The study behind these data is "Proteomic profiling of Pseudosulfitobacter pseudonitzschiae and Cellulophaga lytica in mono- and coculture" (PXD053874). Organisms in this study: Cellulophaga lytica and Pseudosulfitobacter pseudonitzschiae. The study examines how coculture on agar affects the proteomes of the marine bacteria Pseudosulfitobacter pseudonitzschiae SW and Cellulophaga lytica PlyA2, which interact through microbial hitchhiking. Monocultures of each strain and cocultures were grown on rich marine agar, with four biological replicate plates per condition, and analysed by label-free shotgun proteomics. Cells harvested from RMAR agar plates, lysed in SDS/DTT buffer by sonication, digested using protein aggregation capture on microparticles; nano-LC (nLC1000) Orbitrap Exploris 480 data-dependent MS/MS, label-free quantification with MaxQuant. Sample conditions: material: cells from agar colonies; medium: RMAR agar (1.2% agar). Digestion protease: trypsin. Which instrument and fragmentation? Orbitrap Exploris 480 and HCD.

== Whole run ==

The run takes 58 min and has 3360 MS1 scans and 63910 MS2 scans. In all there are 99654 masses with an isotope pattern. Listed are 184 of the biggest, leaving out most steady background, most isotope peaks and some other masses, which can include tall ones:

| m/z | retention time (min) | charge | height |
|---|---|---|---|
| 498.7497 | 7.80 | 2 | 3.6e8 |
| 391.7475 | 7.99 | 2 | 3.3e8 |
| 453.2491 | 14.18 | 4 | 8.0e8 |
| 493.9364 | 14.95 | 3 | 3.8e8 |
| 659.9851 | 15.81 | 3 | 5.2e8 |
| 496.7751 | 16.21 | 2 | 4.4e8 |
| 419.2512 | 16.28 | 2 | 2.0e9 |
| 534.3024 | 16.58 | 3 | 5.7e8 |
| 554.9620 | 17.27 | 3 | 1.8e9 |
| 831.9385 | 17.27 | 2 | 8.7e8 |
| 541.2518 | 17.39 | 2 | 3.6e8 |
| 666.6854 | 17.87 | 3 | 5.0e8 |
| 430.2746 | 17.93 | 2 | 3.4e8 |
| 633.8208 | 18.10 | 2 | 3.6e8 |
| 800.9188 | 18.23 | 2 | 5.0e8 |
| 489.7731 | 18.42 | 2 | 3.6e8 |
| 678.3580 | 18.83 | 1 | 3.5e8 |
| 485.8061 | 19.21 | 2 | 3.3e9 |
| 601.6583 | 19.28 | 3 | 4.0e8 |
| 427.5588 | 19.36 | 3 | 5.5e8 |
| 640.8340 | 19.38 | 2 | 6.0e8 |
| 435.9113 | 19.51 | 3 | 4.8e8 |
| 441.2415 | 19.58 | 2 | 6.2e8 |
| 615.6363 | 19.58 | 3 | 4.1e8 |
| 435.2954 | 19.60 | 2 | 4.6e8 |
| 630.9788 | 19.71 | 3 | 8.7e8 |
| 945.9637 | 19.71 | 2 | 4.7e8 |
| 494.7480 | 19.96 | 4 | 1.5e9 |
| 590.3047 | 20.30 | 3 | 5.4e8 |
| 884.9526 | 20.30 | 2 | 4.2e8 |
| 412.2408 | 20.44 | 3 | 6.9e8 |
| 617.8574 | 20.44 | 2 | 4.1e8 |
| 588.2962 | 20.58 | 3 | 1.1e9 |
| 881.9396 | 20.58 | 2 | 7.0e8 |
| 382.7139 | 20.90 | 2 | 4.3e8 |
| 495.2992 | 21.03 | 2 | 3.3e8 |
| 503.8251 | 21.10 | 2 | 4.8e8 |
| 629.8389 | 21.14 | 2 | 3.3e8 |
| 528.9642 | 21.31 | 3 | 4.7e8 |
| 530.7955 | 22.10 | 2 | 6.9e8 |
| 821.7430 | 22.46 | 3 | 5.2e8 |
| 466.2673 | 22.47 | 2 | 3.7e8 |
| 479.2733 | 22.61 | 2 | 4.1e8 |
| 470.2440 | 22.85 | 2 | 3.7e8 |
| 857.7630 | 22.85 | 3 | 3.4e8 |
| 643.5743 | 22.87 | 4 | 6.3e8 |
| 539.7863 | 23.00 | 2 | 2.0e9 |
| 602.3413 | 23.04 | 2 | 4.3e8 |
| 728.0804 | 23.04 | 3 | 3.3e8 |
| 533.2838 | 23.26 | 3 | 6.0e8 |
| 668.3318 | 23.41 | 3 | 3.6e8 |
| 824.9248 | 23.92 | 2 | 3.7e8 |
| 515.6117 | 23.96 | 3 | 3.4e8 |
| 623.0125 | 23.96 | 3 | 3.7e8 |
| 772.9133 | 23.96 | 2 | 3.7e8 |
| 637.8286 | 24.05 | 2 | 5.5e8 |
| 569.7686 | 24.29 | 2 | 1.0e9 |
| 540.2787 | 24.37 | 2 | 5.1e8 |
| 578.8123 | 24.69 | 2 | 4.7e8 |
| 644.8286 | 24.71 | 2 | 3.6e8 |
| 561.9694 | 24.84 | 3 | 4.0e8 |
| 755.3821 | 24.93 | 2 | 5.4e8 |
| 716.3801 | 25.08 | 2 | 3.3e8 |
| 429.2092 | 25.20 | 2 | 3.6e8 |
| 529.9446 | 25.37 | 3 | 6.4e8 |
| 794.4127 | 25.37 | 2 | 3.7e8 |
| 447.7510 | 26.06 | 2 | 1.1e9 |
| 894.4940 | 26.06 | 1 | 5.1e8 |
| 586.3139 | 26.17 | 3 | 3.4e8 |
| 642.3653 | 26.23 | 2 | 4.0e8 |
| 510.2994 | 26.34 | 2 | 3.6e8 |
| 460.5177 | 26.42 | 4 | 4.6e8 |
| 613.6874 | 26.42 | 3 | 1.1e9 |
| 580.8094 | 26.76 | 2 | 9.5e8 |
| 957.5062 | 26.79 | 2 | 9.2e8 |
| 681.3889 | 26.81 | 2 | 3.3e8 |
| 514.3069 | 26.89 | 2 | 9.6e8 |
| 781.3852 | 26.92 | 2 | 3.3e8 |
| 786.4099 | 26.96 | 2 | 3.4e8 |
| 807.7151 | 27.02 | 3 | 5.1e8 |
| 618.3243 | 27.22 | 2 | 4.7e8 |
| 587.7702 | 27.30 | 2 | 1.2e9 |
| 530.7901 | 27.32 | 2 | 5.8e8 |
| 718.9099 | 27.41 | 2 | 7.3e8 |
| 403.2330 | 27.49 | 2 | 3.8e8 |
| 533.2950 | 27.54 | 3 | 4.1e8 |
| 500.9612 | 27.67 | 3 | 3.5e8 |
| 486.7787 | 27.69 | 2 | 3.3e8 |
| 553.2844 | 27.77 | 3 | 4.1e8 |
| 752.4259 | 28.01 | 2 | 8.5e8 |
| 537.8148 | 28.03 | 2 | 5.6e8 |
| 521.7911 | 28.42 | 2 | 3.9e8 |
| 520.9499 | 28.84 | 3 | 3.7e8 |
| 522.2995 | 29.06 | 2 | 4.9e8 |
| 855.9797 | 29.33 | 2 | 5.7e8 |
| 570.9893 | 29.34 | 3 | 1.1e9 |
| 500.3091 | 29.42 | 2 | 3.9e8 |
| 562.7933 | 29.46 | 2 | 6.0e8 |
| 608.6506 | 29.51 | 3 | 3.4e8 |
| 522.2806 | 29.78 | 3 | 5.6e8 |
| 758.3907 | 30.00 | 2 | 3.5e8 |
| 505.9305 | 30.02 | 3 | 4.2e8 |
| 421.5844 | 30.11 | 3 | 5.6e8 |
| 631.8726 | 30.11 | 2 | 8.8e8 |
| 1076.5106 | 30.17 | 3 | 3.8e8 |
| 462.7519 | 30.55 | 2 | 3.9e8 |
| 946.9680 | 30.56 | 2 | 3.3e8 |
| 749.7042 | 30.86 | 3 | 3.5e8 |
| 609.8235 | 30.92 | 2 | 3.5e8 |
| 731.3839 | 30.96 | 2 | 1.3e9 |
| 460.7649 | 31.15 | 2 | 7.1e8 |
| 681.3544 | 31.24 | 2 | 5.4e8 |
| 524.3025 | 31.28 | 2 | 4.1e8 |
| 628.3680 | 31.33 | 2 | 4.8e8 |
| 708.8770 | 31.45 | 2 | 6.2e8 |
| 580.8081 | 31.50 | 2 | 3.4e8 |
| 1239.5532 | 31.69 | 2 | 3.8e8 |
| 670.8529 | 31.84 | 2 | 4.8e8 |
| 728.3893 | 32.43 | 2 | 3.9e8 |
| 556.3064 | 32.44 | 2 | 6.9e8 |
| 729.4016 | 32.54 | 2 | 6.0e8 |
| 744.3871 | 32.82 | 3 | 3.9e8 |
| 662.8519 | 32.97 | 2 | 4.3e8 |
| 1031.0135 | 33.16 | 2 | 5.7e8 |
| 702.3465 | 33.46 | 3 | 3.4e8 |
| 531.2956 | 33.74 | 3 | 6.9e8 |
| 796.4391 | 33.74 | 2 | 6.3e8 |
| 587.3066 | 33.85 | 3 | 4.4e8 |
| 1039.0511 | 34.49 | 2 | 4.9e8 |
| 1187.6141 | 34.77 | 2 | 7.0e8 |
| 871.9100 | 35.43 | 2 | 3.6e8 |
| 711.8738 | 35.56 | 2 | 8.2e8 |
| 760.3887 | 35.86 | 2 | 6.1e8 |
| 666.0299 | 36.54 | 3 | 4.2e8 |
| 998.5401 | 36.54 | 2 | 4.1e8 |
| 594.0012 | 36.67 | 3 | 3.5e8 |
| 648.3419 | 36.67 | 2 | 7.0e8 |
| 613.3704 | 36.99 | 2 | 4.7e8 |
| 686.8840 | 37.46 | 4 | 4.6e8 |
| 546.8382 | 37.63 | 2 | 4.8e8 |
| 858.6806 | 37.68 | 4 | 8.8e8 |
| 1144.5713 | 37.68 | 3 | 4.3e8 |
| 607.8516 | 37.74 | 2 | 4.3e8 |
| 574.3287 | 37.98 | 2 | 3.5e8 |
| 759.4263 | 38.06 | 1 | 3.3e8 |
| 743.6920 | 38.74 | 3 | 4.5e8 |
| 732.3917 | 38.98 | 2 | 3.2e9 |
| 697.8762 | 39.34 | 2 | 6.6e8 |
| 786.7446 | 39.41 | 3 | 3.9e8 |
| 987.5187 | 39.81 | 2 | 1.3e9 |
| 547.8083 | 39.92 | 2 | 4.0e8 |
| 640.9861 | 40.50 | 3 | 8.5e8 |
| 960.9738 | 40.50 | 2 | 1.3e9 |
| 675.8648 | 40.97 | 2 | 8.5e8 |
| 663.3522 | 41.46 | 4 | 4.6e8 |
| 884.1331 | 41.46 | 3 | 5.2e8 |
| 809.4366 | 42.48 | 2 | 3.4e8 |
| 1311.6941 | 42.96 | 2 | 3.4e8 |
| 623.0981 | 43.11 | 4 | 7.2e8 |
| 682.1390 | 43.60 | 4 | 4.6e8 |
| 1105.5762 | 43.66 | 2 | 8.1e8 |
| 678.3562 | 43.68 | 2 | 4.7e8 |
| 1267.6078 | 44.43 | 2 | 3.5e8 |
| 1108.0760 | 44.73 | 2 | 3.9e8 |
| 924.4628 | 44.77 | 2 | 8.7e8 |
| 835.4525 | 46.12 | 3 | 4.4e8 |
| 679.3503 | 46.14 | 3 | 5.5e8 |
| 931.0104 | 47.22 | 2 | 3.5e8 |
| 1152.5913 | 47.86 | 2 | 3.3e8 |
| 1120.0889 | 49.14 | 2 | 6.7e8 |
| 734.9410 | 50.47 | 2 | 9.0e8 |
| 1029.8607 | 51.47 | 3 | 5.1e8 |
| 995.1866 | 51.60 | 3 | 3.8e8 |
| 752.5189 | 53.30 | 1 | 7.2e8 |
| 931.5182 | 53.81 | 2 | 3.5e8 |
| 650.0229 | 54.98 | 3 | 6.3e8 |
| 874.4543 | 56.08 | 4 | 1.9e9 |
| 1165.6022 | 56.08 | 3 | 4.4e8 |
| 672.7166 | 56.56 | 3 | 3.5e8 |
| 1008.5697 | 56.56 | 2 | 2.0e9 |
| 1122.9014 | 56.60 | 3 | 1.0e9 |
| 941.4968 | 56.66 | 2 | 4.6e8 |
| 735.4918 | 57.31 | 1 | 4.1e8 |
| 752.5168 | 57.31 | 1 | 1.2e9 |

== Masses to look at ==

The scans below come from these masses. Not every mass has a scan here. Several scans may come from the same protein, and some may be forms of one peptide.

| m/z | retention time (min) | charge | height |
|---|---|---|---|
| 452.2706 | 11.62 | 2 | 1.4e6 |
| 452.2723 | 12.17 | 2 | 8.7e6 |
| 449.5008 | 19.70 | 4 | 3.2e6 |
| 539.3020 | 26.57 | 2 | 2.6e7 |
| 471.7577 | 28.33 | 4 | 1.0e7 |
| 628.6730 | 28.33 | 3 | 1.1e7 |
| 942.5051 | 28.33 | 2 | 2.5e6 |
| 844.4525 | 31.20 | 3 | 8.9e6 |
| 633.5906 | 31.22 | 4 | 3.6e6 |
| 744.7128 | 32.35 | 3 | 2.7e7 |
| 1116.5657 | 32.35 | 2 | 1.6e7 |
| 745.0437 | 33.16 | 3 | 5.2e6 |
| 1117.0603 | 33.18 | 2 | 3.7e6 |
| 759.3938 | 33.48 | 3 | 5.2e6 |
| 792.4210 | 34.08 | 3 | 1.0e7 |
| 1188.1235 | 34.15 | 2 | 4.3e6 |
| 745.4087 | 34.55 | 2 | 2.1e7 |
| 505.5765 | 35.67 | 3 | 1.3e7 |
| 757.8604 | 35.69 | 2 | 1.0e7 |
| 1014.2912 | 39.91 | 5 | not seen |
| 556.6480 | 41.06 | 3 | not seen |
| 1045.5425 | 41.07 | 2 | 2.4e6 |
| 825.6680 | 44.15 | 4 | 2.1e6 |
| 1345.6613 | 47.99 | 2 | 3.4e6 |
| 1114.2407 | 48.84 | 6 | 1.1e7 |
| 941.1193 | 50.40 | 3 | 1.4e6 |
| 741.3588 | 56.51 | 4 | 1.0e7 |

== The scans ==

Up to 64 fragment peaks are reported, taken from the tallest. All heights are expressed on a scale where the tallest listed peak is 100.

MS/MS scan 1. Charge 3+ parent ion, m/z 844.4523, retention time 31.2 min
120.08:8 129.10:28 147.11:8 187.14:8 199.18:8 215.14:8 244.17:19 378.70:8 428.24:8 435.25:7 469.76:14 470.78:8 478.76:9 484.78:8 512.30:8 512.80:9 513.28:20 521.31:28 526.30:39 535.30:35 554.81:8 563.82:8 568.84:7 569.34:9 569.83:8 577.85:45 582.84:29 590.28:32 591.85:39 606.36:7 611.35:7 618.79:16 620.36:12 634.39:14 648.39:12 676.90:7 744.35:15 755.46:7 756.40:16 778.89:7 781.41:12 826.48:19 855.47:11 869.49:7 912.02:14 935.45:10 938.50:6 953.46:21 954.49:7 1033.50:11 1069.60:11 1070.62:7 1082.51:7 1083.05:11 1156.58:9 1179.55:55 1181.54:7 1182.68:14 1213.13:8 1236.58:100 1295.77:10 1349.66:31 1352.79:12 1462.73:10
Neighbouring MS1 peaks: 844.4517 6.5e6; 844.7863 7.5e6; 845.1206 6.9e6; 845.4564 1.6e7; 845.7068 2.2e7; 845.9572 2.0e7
Proposed sequence: RVAADKDVTILIGPEGDFSSAEIK 0.99
Source protein: Ribosomal RNA small subunit methyltransferase E (Celly_2594, F0RIR7)
Assigned peaks:
1236.58  y12
1179.55  y11
526.30  b10-H2O++
591.85  b11++
535.30  b10++
590.28  y11++
1349.66  y13
582.84  b11-H2O++
129.10  y1-H2O
953.46  y9
513.28  b5
756.40  b7
618.79  y12++
1182.68  b11
469.76  b9-H2O++
648.39  b12++
1352.79  b13
781.41  y7
855.47  b8
1069.60  b10
935.45  y9-H2O
1295.77  b12
1462.73  y14
478.76  b9++
215.14  int. TI
378.70  b7++
428.24  b8++
120.08  b2-NH3++
147.11  y1
187.14  int. TI-CO
1082.51  y10
676.90  b13++
938.50  b9-H2O

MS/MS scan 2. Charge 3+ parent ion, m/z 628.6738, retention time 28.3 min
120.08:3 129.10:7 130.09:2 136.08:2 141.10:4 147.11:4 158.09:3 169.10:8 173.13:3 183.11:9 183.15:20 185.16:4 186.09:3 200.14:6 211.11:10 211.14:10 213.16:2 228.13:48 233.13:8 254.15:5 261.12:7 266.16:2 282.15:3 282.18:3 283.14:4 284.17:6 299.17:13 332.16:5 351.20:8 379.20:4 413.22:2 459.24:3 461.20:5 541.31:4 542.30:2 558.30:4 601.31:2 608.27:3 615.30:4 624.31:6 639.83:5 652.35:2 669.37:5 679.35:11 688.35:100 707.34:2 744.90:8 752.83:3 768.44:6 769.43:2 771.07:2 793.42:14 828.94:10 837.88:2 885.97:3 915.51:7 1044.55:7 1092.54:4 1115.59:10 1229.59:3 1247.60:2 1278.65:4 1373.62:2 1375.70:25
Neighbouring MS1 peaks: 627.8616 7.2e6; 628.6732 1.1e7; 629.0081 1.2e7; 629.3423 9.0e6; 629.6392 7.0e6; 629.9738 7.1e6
Proposed sequence: LNAPIPYAEFVQKEHK 0.99
Source protein: Ribosomal RNA small subunit methyltransferase E (Celly_2594, F0RIR7)
Assigned peaks:
688.35  y11++
228.13  b2
1375.70  y11
183.15  int. PI-CO
793.42  y13++
299.17  b3
679.35  y11-H2O++
1115.59  y9
828.94  y14++
211.11  b2-NH3
211.14  int. PI
744.90  y12++
169.10  int. AP
233.13  int. PY-CO
129.10  y1-H2O
915.51  y7
1044.55  y8
261.12  int. PY
200.14  a2
284.17  y2
768.44  y6
332.16  int. PYA
461.20  int. PYAE
639.83  y10++
669.37  y5
558.30  y9++
1278.65  y10
147.11  y1
379.20  b4-NH3
283.14  int. NAP
141.10  int. AP-CO
541.31  y4
120.08  immonium F
158.09  int. NA-CO
608.27  int. PYAEF
186.09  int. NA
885.97  y15++
282.15  b3-NH3
282.18  int. API
769.43  b7
413.22  y3
136.08  immonium Y
707.34  int. PYAEFV
266.16  y2-H2O
130.09  y1-NH3
652.35  y5-NH3

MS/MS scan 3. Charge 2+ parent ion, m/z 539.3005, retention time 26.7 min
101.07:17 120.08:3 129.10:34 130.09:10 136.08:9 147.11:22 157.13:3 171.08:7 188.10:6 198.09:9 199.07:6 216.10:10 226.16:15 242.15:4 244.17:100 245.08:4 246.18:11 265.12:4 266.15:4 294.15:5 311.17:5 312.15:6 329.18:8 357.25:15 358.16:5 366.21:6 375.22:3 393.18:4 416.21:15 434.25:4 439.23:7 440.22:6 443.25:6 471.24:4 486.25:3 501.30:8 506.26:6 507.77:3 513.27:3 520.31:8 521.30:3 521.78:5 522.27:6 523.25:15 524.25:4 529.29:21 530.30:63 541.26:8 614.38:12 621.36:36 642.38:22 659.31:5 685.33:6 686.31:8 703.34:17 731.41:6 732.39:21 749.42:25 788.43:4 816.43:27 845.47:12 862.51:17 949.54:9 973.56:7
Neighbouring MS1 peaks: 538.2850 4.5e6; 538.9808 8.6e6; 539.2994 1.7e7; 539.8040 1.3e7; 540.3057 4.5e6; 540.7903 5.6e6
Proposed sequence: QSLQTYLPK 0.99
Source protein: Ribosomal RNA small subunit methyltransferase E (Celly_2594, F0RIR7)
Assigned peaks:
244.17  y2
530.30  parent-H2O++
621.36  y5
129.10  y1-H2O
816.43  b7-H2O
749.42  y6
147.11  y1
732.39  y6-NH3
101.07  a1
703.34  b6-H2O
862.51  y7
226.16  y2-H2O
357.25  y3
130.09  y1-NH3
216.10  b2
949.54  y8
136.08  immonium Y
198.09  b2-H2O
520.31  y4
329.18  b3
541.26  b5-NH3
439.23  b4-H2O
731.41  y6-H2O
506.26  int. LQTY
440.22  b4-NH3
188.10  a2
366.21  y6-H2O++
312.15  b3-NH3
199.07  b2-NH3
311.17  b3-H2O
242.15  int. LQ
393.18  int. QTY
265.12  int. TY

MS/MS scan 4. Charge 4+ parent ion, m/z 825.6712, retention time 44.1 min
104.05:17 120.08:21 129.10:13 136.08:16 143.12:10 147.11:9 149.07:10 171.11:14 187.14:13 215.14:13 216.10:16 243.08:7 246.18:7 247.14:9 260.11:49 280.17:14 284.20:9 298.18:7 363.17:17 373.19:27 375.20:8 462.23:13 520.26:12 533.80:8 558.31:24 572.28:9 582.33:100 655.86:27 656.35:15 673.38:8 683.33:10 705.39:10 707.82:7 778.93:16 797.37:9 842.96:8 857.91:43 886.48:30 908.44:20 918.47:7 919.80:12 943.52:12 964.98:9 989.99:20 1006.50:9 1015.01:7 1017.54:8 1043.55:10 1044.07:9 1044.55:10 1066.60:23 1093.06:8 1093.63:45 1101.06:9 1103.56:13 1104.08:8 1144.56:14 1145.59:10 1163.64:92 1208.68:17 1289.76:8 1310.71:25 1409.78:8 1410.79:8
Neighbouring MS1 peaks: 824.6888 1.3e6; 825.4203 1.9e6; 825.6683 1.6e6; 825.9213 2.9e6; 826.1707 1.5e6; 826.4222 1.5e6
Proposed sequence: MQLFYNSTLDNSISQFVFPPEESKHIVK picked at isotope +1 0.99
Source protein: Ribosomal RNA small subunit methyltransferase E (Celly_2594, F0RIR7)
Assigned peaks:
582.33  y10++
1163.64  y10
260.11  b2
886.48  y15++
373.19  b3
655.86  y11++
1310.71  y11
1066.60  y9
120.08  immonium F
104.05  immonium M
363.17  int. SQF
136.08  immonium Y
778.93  y13++
216.10  int. SQ
215.14  int. TL
129.10  y1-H2O
187.14  int. TL-CO
462.23  int. SQFV
520.26  b4
683.33  b5
705.39  y12++
1043.55  y18++
1101.06  y19++
247.14  int. FV
797.37  b6
147.11  y1
533.80  y9++
842.96  y14++
375.20  int. QFV
1410.79  y12 M+1
1409.78  y12
246.18  y2
243.08  b2-NH3

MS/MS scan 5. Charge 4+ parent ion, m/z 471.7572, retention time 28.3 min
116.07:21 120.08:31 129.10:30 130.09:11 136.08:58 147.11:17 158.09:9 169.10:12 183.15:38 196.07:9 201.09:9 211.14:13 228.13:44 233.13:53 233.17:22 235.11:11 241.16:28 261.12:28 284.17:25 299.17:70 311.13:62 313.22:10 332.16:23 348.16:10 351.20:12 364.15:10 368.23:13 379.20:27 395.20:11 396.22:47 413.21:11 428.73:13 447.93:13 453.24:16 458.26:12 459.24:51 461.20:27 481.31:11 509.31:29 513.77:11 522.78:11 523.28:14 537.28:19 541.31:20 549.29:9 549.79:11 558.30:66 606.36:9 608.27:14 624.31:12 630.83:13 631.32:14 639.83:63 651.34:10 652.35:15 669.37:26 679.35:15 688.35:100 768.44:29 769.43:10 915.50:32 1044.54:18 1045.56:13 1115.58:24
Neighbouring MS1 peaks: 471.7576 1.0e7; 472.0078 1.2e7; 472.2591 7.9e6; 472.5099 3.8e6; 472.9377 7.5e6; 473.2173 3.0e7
The same neutral mass as scan 2, at another charge and at about the same time. Shared peaks include that scan's y5, y6, y7, y8, y9, y9++, y10++ and y11++.
Proposed sequence: LNAPIPYAEFVQKEHK 0.99
Source protein: Ribosomal RNA small subunit methyltransferase E (Celly_2594, F0RIR7)
Assigned peaks:
688.35  y11++
299.17  b3
558.30  y9++
639.83  y10++
136.08  immonium Y
233.13  int. PY-CO
459.24  y11+++
396.22  b4
228.13  b2
183.15  int. PI-CO
915.50  y7
120.08  immonium F
129.10  y1-H2O
768.44  y6
509.31  b5
261.12  int. PY
461.20  int. PYAE
379.20  b4-NH3
669.37  y5
284.17  y2
1115.58  y9
332.16  int. PYA
541.31  y4
1044.54  y8
147.11  y1
679.35  y11-H2O++
652.35  y5-NH3
523.28  y8++ M+1
608.27  int. PYAEF
631.32  y10-H2O++ M+1
211.14  int. PI
630.83  y10-H2O++
368.23  a4
458.26  y7++
169.10  int. AP
413.21  y3
395.20  y3-H2O
522.78  y8++
481.31  a5
235.11  int. YA
549.79  y9-H2O++ M+1
130.09  y1-NH3
513.77  y8-H2O++
769.43  b7
348.16  int. AEF
364.15  int. YAE
549.29  y9-H2O++
606.36  b6
201.09  int. AE

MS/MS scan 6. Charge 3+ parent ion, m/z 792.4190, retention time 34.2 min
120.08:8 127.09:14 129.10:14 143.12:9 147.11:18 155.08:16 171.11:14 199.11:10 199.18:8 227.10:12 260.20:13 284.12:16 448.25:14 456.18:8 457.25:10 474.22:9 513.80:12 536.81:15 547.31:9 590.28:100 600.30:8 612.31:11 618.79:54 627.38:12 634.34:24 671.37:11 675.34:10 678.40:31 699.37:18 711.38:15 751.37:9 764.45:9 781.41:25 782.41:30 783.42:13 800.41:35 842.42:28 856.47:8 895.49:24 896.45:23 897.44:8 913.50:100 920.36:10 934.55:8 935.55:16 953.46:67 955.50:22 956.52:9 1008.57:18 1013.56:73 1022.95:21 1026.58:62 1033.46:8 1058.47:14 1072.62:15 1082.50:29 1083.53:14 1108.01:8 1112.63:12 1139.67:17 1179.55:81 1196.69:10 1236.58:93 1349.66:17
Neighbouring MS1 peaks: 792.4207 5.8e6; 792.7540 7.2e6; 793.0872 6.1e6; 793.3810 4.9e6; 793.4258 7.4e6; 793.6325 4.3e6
Compared with scan 1, the neutral mass is about 156.10 Da lighter. Shared peaks include scan 1's y7, y9, y10, y11, y11++, y12, y12++ and y13. Shifted by that mass, divided by the ion's charge: scan 1's b7 to 600.30 (b6 here), b8 to 699.37 (b7 here), b10 to 913.50 (b9 here), b10++ to 457.25 (b9++ here), b11 to 1026.58 (b10 here).
Proposed sequence: VAADKDVTILIGPEGDFSSAEIK 0.99
Source protein: Ribosomal RNA small subunit methyltransferase E (Celly_2594, F0RIR7)
Assigned peaks:
590.28  y11++
913.50  b9
1236.58  y12
1179.55  y11
953.46  y9
1026.58  b10
618.79  y12++
800.41  b8
782.41  b8-H2O
1082.50  y10
781.41  y7
634.34  y6
895.49  b9-H2O
699.37  b7
147.11  y1
1008.57  b10-H2O
1349.66  y13
1139.67  b11
284.12  int. GPE
155.08  int. GP
448.25  b9-H2O++
171.11  b2
127.09  int. GP-CO
129.10  y1-H2O
260.20  y2
227.10  int. PE
513.80  b10++
671.37  a7
457.25  b9++
199.11  int. PE-CO
675.34  y13++
1196.69  b12
547.31  y5
143.12  a2
600.30  b6
120.08  immonium F
Apparently also in the isolation window: KSNPNAVMIVAPSDHWIEDENAFENDVK (4+), giving b6 612.31, b7 711.38, b8 842.42, b9 955.50

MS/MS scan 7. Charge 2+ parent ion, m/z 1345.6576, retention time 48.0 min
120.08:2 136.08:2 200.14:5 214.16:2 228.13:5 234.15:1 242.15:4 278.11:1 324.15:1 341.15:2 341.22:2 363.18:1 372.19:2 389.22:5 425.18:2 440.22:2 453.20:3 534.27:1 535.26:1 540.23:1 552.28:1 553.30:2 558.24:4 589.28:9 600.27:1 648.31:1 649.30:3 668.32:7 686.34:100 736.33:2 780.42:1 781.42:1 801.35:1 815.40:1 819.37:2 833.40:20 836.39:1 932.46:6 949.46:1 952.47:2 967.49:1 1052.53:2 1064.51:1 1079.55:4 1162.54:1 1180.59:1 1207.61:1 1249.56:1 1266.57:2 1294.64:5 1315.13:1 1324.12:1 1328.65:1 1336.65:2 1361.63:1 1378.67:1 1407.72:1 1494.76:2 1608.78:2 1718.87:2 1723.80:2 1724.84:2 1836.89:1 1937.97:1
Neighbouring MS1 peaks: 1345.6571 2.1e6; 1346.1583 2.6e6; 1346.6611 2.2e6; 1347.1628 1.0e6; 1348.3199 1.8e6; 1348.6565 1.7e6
Proposed sequence: QLFYNSTLDNSISQFVFPPEESK 0.99
Source protein: Ribosomal RNA small subunit methyltransferase E (Celly_2594, F0RIR7)
Assigned peaks:
686.34  y6
833.40  y7
589.28  y5
668.32  y6-H2O
932.46  y8
1294.64  y11
389.22  b3
242.15  b2
1079.55  y9
649.30  b5-NH3
453.20  int. PPEE
214.16  a2
120.08  immonium F
1266.57  b11-NH3
425.18  int. FYN
1723.80  y15
736.33  b6-NH3
136.08  immonium Y
1336.65  parent-H2O++
1494.76  y13
372.19  b3-NH3
1608.78  y14
540.23  int. PPEES
234.15  y2
1407.72  y12
836.39  b7-H2O
1207.61  y10
278.11  int. YN
535.26  b4-NH3
363.18  y3
534.27  b4-H2O
1836.89  y16
815.40  y7-H2O
552.28  b4
1937.97  y17
1378.67  b12-H2O
324.15  int. PPE
949.46  b8-H2O
1064.51  b9-H2O
967.49  b8
648.31  b5-H2O

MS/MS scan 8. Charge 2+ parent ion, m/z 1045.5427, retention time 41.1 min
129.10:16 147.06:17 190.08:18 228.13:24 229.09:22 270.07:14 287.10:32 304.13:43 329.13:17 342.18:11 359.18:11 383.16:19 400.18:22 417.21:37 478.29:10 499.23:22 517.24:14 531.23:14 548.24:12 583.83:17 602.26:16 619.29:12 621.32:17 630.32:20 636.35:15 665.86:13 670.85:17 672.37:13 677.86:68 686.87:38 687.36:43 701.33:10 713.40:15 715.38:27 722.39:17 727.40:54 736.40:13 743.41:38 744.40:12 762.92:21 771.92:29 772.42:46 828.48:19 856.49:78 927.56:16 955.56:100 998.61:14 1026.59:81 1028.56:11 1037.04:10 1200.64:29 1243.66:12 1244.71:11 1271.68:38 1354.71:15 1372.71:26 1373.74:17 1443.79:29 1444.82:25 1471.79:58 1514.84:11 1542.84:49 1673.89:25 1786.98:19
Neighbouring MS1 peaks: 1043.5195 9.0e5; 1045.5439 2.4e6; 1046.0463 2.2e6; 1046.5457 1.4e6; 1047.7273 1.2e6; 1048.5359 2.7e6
Proposed sequence: LRTETAAIVAC[+71.0371]ATVAMINNG 0.90
Source protein: Ribosomal RNA small subunit methyltransferase E (Celly_2594, F0RIR7)
Assigned peaks:
955.56  b9
1026.59  b10
856.49  b8
677.86  b13-H2O++
1471.79  b14
727.40  b14-H2O++
1542.84  b15
772.42  b15++ M+1
304.13  y3
687.36  b13++ M+1
743.41  b7
686.87  b13++
1271.68  b12
417.21  y4
287.10  y3-NH3
1443.79  a14
771.92  b15++
1200.64  b11
1372.71  b13
1673.89  b16
228.13  int. IN
229.09  int. NN
400.18  y4-NH3
762.92  b15-H2O++
1786.98  b17
190.08  y2
602.26  y6-NH3
927.56  a9
1354.71  b13-H2O
636.35  b12++
531.23  y5-NH3
998.61  a10
672.37  b6
736.40  b14++
619.29  y6
342.18  int. INN
359.18  int. MIN
1514.84  a15
701.33  y7-NH3
1037.04  parent-NH3++

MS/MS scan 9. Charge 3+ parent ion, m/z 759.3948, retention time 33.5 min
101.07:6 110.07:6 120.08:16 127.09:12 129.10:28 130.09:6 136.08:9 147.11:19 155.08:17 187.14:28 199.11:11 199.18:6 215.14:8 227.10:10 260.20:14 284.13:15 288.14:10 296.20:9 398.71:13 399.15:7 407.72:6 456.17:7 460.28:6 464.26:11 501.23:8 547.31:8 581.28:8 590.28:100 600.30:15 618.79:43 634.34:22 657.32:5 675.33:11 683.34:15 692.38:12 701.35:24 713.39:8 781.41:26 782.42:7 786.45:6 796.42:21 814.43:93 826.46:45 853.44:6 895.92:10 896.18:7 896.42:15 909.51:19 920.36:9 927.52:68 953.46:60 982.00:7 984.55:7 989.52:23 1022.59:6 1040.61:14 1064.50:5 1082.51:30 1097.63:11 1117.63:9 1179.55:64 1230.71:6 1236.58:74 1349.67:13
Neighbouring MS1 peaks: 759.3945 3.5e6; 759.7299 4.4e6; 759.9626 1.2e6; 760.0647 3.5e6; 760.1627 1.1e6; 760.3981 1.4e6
Compared with scan 6, this peptide measures about 99.07 Da lighter. Shared peaks include scan 6's y9, y10, y11, y11++, y12, y12++, y13 and y13++. Moved by the same mass, divided by the ion's charge: that scan's b6 to 501.23 (b5 here), b7 to 600.30 (b6 here), b8 to 701.35 (b7 here), b9 to 814.43 (b8 here), b9++ to 407.72 (b8++ here).
Proposed sequence: AADKDVTILIGPEGDFSSAEIK 0.99
Source protein: Ribosomal RNA small subunit methyltransferase E (Celly_2594, F0RIR7)
Assigned peaks:
590.28  y11++
814.43  b8
1236.58  y12
927.52  b9
1179.55  y11
953.46  y9
618.79  y12++
1082.51  y10
187.14  int. TI-CO
129.10  y1-H2O
781.41  y7
701.35  b7
634.34  y6
796.42  b8-H2O
147.11  y1
909.51  b9-H2O
155.08  int. GP
120.08  immonium F
683.34  b7-H2O
284.13  int. GPE
600.30  b6
1040.61  b10
260.20  y2
1349.67  y13
398.71  b8-H2O++
127.09  int. GP-CO
199.11  int. PE-CO
464.26  b9++
675.33  y13++
1097.63  b11
227.10  int. PE
547.31  y5
501.23  b5
215.14  int. TI
581.28  y11-H2O++
399.15  int. PEGD
1022.59  b10-H2O
407.72  b8++
130.09  y1-NH3
460.28  y4
1064.50  y10-H2O

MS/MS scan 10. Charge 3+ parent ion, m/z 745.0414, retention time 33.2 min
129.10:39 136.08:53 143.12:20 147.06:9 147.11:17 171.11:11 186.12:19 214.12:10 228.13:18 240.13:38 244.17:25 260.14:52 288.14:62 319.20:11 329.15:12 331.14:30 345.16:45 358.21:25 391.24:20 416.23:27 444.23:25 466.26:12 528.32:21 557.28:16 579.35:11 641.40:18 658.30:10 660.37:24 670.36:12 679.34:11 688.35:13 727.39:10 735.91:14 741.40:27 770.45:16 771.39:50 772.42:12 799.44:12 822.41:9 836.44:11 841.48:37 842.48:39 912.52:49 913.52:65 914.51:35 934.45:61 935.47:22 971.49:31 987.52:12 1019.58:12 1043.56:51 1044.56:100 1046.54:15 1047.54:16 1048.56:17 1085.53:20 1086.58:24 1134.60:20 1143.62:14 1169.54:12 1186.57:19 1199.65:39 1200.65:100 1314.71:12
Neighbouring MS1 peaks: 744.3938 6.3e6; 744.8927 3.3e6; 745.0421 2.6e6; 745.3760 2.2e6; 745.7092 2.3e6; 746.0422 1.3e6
Proposed sequence: KVEGDELYITNGN[Deamidated]GYLFTAK 0.95
Source protein: Ribosomal RNA small subunit methyltransferase E (Celly_2594, F0RIR7)
Assigned peaks:
934.45  b8
136.08  immonium Y
771.39  b7
129.10  y1-H2O
971.49  y9
1085.53  y10
1186.57  y11
147.11  y1
1047.54  b9
1169.54  y11-NH3
466.26  y4
799.44  y7
319.20  y3
579.35  y5
658.30  b6

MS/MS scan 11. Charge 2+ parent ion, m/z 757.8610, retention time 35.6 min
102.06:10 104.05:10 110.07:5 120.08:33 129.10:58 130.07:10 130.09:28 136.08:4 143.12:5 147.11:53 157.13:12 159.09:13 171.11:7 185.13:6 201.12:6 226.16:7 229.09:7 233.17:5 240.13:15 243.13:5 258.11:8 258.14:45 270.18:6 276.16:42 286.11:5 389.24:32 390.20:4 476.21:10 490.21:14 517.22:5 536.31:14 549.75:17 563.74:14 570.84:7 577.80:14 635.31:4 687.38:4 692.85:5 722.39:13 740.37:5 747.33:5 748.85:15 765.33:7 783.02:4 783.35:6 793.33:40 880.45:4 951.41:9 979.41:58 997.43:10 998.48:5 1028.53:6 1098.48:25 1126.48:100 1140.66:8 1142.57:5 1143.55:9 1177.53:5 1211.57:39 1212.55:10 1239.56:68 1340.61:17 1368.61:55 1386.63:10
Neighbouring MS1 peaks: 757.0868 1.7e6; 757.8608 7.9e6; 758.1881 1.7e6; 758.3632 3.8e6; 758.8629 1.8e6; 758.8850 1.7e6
Proposed sequence: MNDRFEWFLEK 0.99
Source protein: Ribosomal RNA small subunit methyltransferase E (Celly_2594, F0RIR7)
Assigned peaks:
1126.48  b8
1239.56  b9
129.10  y1-H2O
979.41  b7
1368.61  b10
147.11  y1
258.14  y2-H2O
276.16  y2
793.33  b6
1211.57  a9
120.08  immonium F
389.24  y3
130.09  y1-NH3
1098.48  a8
1340.61  a10
748.85  parent-H2O++
536.31  y4
563.74  b8++
490.21  b7++
577.80  y8++
722.39  y5
159.09  immonium W
104.05  immonium M
102.06  immonium E
765.33  a6
243.13  int. LE
517.22  b4
390.20  int. FLE

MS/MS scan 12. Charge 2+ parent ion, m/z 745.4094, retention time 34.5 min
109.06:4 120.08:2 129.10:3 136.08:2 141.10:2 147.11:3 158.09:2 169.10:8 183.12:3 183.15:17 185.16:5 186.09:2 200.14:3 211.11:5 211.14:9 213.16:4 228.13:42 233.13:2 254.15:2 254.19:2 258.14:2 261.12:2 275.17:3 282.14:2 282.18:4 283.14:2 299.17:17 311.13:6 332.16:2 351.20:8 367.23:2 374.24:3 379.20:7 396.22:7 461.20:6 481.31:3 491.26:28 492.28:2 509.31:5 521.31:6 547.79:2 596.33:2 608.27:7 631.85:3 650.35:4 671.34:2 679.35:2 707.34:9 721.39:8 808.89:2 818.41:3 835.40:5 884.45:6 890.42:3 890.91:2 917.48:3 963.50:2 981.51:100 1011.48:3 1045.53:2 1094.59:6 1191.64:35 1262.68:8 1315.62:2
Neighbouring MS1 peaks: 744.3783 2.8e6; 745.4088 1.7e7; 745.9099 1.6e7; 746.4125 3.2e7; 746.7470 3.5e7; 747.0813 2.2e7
Relative to scan 2, this peptide measures about 394.20 Da lighter. Shared peaks include that scan's b2, b3 and y1. Shifted by that mass: scan 2's y5 to 275.17 (y2 here), y6 to 374.24 (y3 here), y7 to 521.31 (y4 here), y8 to 650.35 (y5 here), y9 to 721.39 (y6 here).
Proposed sequence: LNAPIPYAEFVQK 0.99
Source protein: Ribosomal RNA small subunit methyltransferase E (Celly_2594, F0RIR7)
Assigned peaks:
981.51  y8
228.13  b2
1191.64  y10
491.26  y8++
183.15  int. PI-CO
299.17  b3
707.34  int. PYAEFV
211.14  int. PI
721.39  y6
1262.68  y11
169.10  int. AP
608.27  int. PYAEF
396.22  b4
379.20  b4-NH3
1094.59  y9
521.31  y4
884.45  y7
461.20  int. PYAE
211.11  b2-NH3
509.31  b5
650.35  y5
282.18  int. API
481.31  a5
374.24  y3
631.85  y11++
200.14  a2
275.17  y2
129.10  y1-H2O
147.11  y1
283.14  int. NAP
261.12  int. PY
332.16  int. PYA
186.09  int. NA
141.10  int. AP-CO
258.14  y2-NH3
233.13  int. PY-CO
596.33  y10++
136.08  immonium Y
158.09  int. NA-CO
282.14  b3-NH3
963.50  y8-H2O
492.28  b5-NH3
671.34  int. PIPYAE
547.79  y9++
120.08  immonium F

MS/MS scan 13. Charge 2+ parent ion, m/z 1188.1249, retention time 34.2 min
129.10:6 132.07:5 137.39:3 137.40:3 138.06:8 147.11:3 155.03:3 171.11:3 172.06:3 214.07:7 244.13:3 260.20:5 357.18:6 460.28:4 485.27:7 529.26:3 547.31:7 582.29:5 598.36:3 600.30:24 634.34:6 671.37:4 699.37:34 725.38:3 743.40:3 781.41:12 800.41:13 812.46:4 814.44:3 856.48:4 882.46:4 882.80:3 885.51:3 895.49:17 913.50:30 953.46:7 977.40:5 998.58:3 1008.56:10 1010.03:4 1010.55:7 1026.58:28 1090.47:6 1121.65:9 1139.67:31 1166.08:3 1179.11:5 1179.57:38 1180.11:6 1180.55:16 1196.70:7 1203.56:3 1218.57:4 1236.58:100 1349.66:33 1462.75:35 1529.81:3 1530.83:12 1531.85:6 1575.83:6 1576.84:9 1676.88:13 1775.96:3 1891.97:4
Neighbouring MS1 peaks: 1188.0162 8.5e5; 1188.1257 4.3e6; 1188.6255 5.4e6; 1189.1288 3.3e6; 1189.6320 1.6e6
The same neutral mass as scan 6, in a different charge state and at about the same time. The peaks in common include that scan's y2, y5, y6, y7, y9, y11, y12 and y13.
Proposed sequence: VAADKDVTILIGPEGDFSSAEIK 0.99
Source protein: Ribosomal RNA small subunit methyltransferase E (Celly_2594, F0RIR7)
Assigned peaks:
1236.58  y12
1179.57  y11
1462.75  y14
699.37  b7
1349.66  y13
1139.67  b11
913.50  b9
1026.58  b10
600.30  b6
895.49  b9-H2O
1676.88  y16
800.41  b8
781.41  y7
1008.56  b10-H2O
1121.65  b11-H2O
1576.84  b16-H2O
953.46  y9
1196.70  b12
485.27  b5
547.31  y5
1575.83  y15
129.10  y1-H2O
634.34  y6
357.18  b4
582.29  b6-H2O
260.20  y2
1179.11  parent-H2O++
1218.57  y12-H2O
460.28  y4
671.37  a7
1010.03  y19++
244.13  int. DK
171.11  b2
147.11  y1
1775.96  y17
998.58  a10
885.51  a9

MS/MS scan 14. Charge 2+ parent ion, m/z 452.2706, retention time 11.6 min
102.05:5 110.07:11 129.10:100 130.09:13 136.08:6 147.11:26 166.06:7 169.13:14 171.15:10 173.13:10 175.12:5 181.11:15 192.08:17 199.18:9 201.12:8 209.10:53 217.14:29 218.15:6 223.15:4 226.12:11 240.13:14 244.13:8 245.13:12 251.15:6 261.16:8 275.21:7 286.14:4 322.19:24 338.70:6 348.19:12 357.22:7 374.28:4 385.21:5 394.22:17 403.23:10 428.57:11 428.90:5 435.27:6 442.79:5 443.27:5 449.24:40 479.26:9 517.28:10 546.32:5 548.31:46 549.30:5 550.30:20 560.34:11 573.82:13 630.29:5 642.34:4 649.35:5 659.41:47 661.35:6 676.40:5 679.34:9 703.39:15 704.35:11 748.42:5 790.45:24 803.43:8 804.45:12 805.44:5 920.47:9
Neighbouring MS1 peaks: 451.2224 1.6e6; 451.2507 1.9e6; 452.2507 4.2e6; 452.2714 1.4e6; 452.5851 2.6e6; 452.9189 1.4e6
Proposed sequence: IMVADVKK 0.99
Source protein: Ribosomal RNA small subunit methyltransferase E (Celly_2594, F0RIR7)
Assigned peaks:
129.10  y1-H2O
659.41  y6
217.14  a2
147.11  y1
790.45  y7
130.09  y1-NH3
245.13  b2
560.34  y5
275.21  y2
443.27  parent-H2O++
385.21  int. VADV
286.14  int. VAD
374.28  y3
Apparently also in the isolation window: AHLLDEKVTSNK (3+), giving b2 209.10, y2 261.16, b3 322.19, y3 348.19, b4 435.27, y4 449.24, y5 548.31, b5 550.30, y6 676.40, b6 679.34, y7 805.44, y8 920.47

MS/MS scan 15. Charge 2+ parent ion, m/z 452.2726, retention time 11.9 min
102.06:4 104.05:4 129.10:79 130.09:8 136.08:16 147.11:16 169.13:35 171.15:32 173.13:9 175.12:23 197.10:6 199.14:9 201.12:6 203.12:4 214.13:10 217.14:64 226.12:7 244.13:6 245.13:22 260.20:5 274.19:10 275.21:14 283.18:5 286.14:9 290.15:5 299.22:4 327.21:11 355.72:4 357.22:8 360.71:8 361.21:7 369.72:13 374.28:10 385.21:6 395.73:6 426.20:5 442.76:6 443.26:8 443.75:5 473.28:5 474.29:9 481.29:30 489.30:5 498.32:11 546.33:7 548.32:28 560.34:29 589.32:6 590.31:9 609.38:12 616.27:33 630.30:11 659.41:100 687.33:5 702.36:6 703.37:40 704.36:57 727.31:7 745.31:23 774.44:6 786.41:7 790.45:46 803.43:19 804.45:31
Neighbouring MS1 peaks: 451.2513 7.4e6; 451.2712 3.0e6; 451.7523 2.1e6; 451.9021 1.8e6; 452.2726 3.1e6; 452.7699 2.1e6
The same precursor as scan 14 and at about the same time. Shared peaks include that scan's b2, y1, y2, y3, y5, y6 and y7.
Proposed sequence: IMVADVKK 0.99
Source protein: Ribosomal RNA small subunit methyltransferase E (Celly_2594, F0RIR7)
Assigned peaks:
659.41  y6
129.10  y1-H2O
217.14  a2
790.45  y7
560.34  y5
245.13  b2
147.11  y1
275.21  y2
374.28  y3
286.14  int. VAD
130.09  y1-NH3
443.26  parent-H2O++
385.21  int. VADV
395.73  y7++
489.30  y4
443.75  parent-NH3++
104.05  immonium M
Apparently also in the isolation window: GRIPGKEYYDR (3+), giving y1 175.12, b2 214.13, y2 290.15, b3 327.21, b5 481.29, b6 609.38, y4 616.27, y5 745.31

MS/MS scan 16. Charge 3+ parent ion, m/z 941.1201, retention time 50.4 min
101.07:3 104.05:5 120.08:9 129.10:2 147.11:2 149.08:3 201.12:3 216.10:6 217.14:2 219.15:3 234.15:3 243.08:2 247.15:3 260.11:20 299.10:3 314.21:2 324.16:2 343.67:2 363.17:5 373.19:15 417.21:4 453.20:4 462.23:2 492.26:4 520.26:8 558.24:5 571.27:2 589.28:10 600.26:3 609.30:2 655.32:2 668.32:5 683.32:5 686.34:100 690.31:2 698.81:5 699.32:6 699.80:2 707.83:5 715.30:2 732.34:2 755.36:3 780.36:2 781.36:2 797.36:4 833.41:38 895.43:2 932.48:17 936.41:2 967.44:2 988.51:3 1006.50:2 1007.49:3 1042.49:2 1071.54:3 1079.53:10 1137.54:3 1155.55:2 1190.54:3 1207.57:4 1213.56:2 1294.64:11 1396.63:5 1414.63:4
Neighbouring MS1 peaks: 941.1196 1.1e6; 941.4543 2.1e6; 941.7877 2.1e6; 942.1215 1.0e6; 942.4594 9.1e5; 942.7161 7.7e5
Against scan 7, the neutral mass is about 131.04 Da heavier. Shared peaks include scan 7's y2, y5, y6, y7, y8, y9 and y11. Shifted by that mass: that scan's b2 to 373.19 (b3 here), b3 to 520.26 (b4 here), b4 to 683.32 (b5 here).
Proposed sequence: MQLFYNSTLDNSISQFVFPPEESK 0.99
Source protein: Ribosomal RNA small subunit methyltransferase E (Celly_2594, F0RIR7)
Assigned peaks:
686.34  y6
833.41  y7
260.11  b2
932.48  y8
373.19  b3
1294.64  y11
1079.53  y9
589.28  y5
120.08  immonium F
520.26  b4
216.10  int. SQ
668.32  y6-H2O
1396.63  b12-H2O
104.05  immonium M
683.32  b5
453.20  int. PPEE
417.21  y7++
492.26  a4
1414.63  b12
797.36  b6
247.15  int. FV
219.15  int. FV-CO
234.15  y2
201.12  int. SI
101.07  immonium Q
462.23  int. SQFV
243.08  b2-NH3
571.27  y5-H2O
1213.56  b10
655.32  a5
129.10  y1-H2O
147.11  y1
324.16  int. PPE
967.44  b8-H2O
343.67  y6++

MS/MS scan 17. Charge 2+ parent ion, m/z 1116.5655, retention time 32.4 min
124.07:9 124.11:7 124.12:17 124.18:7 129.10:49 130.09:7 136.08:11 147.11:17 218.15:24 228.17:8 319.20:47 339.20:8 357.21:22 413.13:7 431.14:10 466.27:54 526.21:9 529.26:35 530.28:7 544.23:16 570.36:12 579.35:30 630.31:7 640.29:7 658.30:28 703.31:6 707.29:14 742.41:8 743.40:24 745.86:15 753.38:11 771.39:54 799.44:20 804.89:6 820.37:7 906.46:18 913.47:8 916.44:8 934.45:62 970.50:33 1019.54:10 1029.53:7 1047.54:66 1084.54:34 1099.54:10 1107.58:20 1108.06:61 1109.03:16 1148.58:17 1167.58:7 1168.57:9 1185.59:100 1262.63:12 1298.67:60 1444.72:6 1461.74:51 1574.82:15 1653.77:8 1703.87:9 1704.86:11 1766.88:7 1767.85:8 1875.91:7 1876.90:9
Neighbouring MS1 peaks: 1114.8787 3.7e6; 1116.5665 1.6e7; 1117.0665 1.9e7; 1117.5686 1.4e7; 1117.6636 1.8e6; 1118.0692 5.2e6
Compared with scan 10, this peptide measures about 0.99 Da lighter. Recurring here: scan 10's b7, b8, b9, y1, y3, y4, y5 and y7. Moved by the same mass: that scan's y9 to 970.50, y10 to 1084.54, y11 to 1185.59.
Proposed sequence: KVEGDELYITNGNGYLFTAK 0.99
Source protein: Ribosomal RNA small subunit methyltransferase E (Celly_2594, F0RIR7)
Assigned peaks:
1185.59  y11
1047.54  b9
934.45  b8
1108.06  parent-NH3++
1298.67  y12
466.27  y4
771.39  b7
1461.74  y13
129.10  y1-H2O
319.20  y3
529.26  b5
1084.54  y10
970.50  y9
579.35  y5
658.30  b6
218.15  y2
743.40  a7
357.21  b3
799.44  y7
906.46  a8
1148.58  b10
147.11  y1
1574.82  y14
745.86  b14++
1262.63  b11
136.08  immonium Y
1704.86  y15 M+1
753.38  b7-H2O
1019.54  a9
431.14  int. EGDE
1703.87  y15
1168.57  y11-NH3
742.41  y6
913.47  y8
916.44  b8-H2O
1653.77  b15
228.17  b2
339.20  b3-H2O
130.09  y1-NH3
640.29  b6-H2O
1766.88  b16
1167.58  y11-H2O
630.31  a6
1875.91  y17
1029.53  b9-H2O
1444.72  y13-NH3

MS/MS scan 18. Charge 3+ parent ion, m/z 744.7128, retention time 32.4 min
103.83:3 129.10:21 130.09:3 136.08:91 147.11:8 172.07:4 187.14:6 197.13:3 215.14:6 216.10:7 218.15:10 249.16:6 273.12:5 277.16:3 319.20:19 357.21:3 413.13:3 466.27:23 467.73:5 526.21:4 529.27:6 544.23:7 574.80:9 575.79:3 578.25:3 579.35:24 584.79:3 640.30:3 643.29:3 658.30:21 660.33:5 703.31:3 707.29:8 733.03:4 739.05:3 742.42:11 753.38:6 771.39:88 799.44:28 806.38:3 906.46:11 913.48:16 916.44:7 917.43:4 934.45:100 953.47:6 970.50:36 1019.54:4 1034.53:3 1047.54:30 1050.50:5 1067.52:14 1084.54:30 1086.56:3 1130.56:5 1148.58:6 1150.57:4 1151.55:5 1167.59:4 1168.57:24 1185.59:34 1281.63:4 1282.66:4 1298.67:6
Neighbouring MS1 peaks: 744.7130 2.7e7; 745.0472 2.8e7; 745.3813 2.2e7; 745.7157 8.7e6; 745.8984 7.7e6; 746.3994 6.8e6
Same neutral mass as scan 17, in a different charge state and at about the same time. Shared peaks include that scan's y5, y6, y7, y8, y9, y10, y11 and y12.
Proposed sequence: KVEGDELYITNGNGYLFTAK 0.99
Source protein: Ribosomal RNA small subunit methyltransferase E (Celly_2594, F0RIR7)
Assigned peaks:
934.45  b8
136.08  immonium Y
771.39  b7
970.50  y9
1185.59  y11
1084.54  y10
1047.54  b9
799.44  y7
579.35  y5
1168.57  y11-NH3
466.27  y4
129.10  y1-H2O
658.30  b6
319.20  y3
913.48  y8
1067.52  y10-NH3
906.46  a8
742.42  y6
218.15  y2
574.80  b10++
147.11  y1
216.10  int. TN
916.44  b8-H2O
215.14  int. IT
249.16  int. LY-CO
187.14  int. IT-CO
1148.58  b10
529.27  b5
953.47  y9-NH3
753.38  b7-H2O
1298.67  y12
660.33  b12++
467.73  b8++
273.12  int. TNG
1019.54  a9
172.07  int. NG
917.43  b8-NH3
357.21  b3
197.13  int. IT-H2O
584.79  y11-NH3++
277.16  int. LY
640.30  b6-H2O
130.09  y1-NH3

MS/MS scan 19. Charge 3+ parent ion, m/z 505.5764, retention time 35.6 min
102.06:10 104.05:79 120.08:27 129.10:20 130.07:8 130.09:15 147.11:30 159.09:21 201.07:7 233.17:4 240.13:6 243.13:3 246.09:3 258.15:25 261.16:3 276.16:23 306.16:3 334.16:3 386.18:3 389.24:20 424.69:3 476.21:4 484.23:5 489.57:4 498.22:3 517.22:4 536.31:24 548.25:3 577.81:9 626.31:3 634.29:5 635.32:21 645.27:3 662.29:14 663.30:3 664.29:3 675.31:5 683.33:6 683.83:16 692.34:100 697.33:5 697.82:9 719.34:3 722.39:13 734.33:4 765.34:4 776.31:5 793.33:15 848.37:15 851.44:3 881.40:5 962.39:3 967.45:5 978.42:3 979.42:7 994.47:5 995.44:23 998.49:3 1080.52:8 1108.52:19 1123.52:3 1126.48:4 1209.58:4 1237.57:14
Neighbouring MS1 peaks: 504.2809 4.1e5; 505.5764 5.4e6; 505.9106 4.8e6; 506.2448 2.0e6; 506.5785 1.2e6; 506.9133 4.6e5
Same neutral mass as scan 11, at another charge and at about the same time. Recurring here: scan 11's b6, b8, y1, y2, y3, y4, y5 and y8++.
Proposed sequence: MNDRFEWFLEK 0.99
Source protein: Ribosomal RNA small subunit methyltransferase E (Celly_2594, F0RIR7)
Assigned peaks:
692.34  y10++
104.05  immonium M
147.11  y1
120.08  immonium F
258.15  y2-H2O
536.31  y4
276.16  y2
159.09  immonium W
635.32  y9++
129.10  y1-H2O
389.24  y3
683.83  y10-NH3++
130.09  y1-NH3
793.33  b6
722.39  y5
102.06  immonium E
577.81  y8++
130.07  y2-NH3++
683.33  y10-H2O++
776.31  b6-NH3
517.22  b4
233.17  int. FL-CO
1126.48  b8
243.13  int. LE
548.25  int. DRFE
261.16  int. FL
386.18  int. NDR
626.31  y9-H2O++
664.29  b5
962.39  b7-NH3
334.16  int. WF
306.16  int. WF-CO
246.09  b2
998.49  y7

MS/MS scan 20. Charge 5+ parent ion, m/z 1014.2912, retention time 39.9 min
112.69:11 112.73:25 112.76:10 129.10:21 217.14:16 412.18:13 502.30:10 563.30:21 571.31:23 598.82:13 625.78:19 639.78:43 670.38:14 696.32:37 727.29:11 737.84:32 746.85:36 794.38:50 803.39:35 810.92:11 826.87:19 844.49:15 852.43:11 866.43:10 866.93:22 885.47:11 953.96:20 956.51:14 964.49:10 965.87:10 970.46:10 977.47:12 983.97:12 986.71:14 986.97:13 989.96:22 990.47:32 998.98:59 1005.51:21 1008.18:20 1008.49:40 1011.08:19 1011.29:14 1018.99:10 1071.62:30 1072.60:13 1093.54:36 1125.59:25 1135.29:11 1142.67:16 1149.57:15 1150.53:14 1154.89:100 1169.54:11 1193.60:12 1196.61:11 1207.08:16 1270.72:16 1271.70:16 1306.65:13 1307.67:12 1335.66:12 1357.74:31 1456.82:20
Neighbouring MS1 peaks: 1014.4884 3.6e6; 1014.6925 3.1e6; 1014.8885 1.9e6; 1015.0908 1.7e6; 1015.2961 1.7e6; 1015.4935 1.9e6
Proposed sequence: not identified

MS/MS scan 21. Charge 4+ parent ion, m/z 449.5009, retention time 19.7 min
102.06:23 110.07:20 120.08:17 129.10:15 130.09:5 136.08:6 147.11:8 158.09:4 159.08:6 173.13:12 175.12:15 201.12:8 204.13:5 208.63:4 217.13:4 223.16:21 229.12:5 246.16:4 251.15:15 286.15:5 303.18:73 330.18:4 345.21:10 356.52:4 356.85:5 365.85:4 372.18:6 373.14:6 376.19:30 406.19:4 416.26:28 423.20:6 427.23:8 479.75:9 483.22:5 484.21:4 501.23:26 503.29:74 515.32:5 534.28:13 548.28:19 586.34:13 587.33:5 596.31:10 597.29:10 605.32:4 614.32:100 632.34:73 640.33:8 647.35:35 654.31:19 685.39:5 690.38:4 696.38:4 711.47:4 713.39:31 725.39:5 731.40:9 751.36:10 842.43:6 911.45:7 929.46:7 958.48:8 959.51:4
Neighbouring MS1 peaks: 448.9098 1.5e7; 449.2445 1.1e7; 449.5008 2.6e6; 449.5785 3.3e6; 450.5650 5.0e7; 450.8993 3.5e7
Proposed sequence: HRPMHWLHIAVAPTK picked at isotope +1 0.60
Source protein: Ribosomal RNA small subunit methyltransferase E (Celly_2594, F0RIR7), if the peptide is right
Assigned peaks:
110.07  immonium H
548.28  b8++
129.10  y1-H2O
345.21  y3
596.31  b9-NH3++
479.75  b7++
958.48  b7
147.11  y1
640.33  b10++
427.23  b10+++
423.20  b6++
130.09  y1-NH3
515.32  y5
725.39  b12++
365.85  b8+++

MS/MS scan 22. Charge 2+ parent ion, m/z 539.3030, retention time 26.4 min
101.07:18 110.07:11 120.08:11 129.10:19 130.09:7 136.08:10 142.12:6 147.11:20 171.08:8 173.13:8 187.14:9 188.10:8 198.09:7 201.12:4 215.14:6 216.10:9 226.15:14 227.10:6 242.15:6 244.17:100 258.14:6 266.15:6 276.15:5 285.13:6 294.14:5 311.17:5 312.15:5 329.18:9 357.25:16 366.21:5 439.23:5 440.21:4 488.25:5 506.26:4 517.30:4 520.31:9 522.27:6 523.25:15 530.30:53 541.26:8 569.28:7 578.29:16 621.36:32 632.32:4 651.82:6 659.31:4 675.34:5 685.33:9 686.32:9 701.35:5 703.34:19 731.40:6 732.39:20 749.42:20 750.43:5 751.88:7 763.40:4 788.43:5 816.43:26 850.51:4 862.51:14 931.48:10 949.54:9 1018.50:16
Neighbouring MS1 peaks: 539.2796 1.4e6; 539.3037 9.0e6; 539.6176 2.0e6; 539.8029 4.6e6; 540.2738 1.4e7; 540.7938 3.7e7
Same precursor as scan 3 and at about the same time. The peaks in common include scan 3's y1, y2, y3, y4, y5, y6, y7 and y8.
Proposed sequence: QSLQTYLPK 0.99
Source protein: Ribosomal RNA small subunit methyltransferase E (Celly_2594, F0RIR7)
Assigned peaks:
244.17  y2
530.30  parent-H2O++
621.36  y5
816.43  b7-H2O
732.39  y6-NH3
749.42  y6
147.11  y1
703.34  b6-H2O
129.10  y1-H2O
101.07  a1
357.25  y3
226.15  y2-H2O
862.51  y7
136.08  immonium Y
329.18  b3
949.54  y8
216.10  b2
520.31  y4
173.13  int. SL-CO
188.10  a2
541.26  b5-NH3
198.09  b2-H2O
130.09  y1-NH3
731.40  y6-H2O
242.15  int. LQ
366.21  y6-H2O++
439.23  b4-H2O
311.17  b3-H2O
312.15  b3-NH3
440.21  b4-NH3
506.26  int. LQTY
201.12  int. SL

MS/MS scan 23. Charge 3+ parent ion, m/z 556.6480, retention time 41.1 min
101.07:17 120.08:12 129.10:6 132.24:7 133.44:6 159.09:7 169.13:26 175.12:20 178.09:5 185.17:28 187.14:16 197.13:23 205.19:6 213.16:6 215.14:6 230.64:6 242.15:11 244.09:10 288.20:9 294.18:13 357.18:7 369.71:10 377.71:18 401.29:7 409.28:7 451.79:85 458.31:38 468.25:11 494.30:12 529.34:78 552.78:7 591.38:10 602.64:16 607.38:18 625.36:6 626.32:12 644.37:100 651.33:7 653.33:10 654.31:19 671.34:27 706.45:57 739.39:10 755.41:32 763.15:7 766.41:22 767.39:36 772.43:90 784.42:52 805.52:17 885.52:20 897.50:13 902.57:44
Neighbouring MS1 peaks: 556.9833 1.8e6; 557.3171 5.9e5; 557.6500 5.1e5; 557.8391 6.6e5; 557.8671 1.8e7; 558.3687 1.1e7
Proposed sequence: unknown

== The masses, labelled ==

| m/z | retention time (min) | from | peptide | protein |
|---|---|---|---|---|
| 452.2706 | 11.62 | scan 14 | IMVADVKK | Ribosomal RNA small subunit methyltransferase E (F0RIR7) |
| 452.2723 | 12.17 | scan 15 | IMVADVKK | Ribosomal RNA small subunit methyltransferase E (F0RIR7) |
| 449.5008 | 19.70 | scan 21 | HRPMHWLHIAVAPTK picked at isotope +1 (uncertain) | Ribosomal RNA small subunit methyltransferase E (F0RIR7), if the peptide is right |
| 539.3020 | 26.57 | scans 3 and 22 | QSLQTYLPK | Ribosomal RNA small subunit methyltransferase E (F0RIR7) |
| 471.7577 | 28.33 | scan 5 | LNAPIPYAEFVQKEHK | Ribosomal RNA small subunit methyltransferase E (F0RIR7) |
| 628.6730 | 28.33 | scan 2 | LNAPIPYAEFVQKEHK | Ribosomal RNA small subunit methyltransferase E (F0RIR7) |
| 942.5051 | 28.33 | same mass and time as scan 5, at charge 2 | LNAPIPYAEFVQKEHK | Ribosomal RNA small subunit methyltransferase E (F0RIR7) |
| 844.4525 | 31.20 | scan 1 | RVAADKDVTILIGPEGDFSSAEIK | Ribosomal RNA small subunit methyltransferase E (F0RIR7) |
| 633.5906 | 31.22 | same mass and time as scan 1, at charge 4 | RVAADKDVTILIGPEGDFSSAEIK | Ribosomal RNA small subunit methyltransferase E (F0RIR7) |
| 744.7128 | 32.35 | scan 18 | KVEGDELYITNGNGYLFTAK | Ribosomal RNA small subunit methyltransferase E (F0RIR7) |
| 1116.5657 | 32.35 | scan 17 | KVEGDELYITNGNGYLFTAK | Ribosomal RNA small subunit methyltransferase E (F0RIR7) |
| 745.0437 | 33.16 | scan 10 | KVEGDELYITNGN[Deamidated]GYLFTAK | Ribosomal RNA small subunit methyltransferase E (F0RIR7) |
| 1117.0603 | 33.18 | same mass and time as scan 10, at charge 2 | KVEGDELYITNGN[Deamidated]GYLFTAK | Ribosomal RNA small subunit methyltransferase E (F0RIR7) |
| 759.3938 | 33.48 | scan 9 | AADKDVTILIGPEGDFSSAEIK | Ribosomal RNA small subunit methyltransferase E (F0RIR7) |
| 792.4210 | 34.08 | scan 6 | VAADKDVTILIGPEGDFSSAEIK | Ribosomal RNA small subunit methyltransferase E (F0RIR7) |
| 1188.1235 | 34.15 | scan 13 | VAADKDVTILIGPEGDFSSAEIK | Ribosomal RNA small subunit methyltransferase E (F0RIR7) |
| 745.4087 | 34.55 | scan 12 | LNAPIPYAEFVQK | Ribosomal RNA small subunit methyltransferase E (F0RIR7) |
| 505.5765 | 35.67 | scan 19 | MNDRFEWFLEK | Ribosomal RNA small subunit methyltransferase E (F0RIR7) |
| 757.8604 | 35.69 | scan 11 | MNDRFEWFLEK | Ribosomal RNA small subunit methyltransferase E (F0RIR7) |
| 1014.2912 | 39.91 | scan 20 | no label | - |
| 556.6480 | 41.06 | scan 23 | no label | - |
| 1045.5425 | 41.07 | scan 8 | LRTETAAIVAC[+71.0371]ATVAMINNG | Ribosomal RNA small subunit methyltransferase E (F0RIR7) |
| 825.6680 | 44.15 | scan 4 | MQLFYNSTLDNSISQFVFPPEESKHIVK picked at isotope +1 | Ribosomal RNA small subunit methyltransferase E (F0RIR7) |
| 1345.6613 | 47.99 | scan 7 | QLFYNSTLDNSISQFVFPPEESK | Ribosomal RNA small subunit methyltransferase E (F0RIR7) |
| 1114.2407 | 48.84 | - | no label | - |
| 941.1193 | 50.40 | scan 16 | MQLFYNSTLDNSISQFVFPPEESK | Ribosomal RNA small subunit methyltransferase E (F0RIR7) |
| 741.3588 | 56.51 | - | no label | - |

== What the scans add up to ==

- Scans 1, 2, 3, 4, 5, 6, 7, 8, 9, 10, 11, 12, 13, 14, 15, 16, 17, 18, 19 and 22: 13 peptides of Ribosomal RNA small subunit methyltransferase E (Celly_2594, F0RIR7). These scans cover residues 1-28, 32-59, 86-96, 133-157, 176-199 and 216-235 of its 235 residues. Scan 21 may belong here too.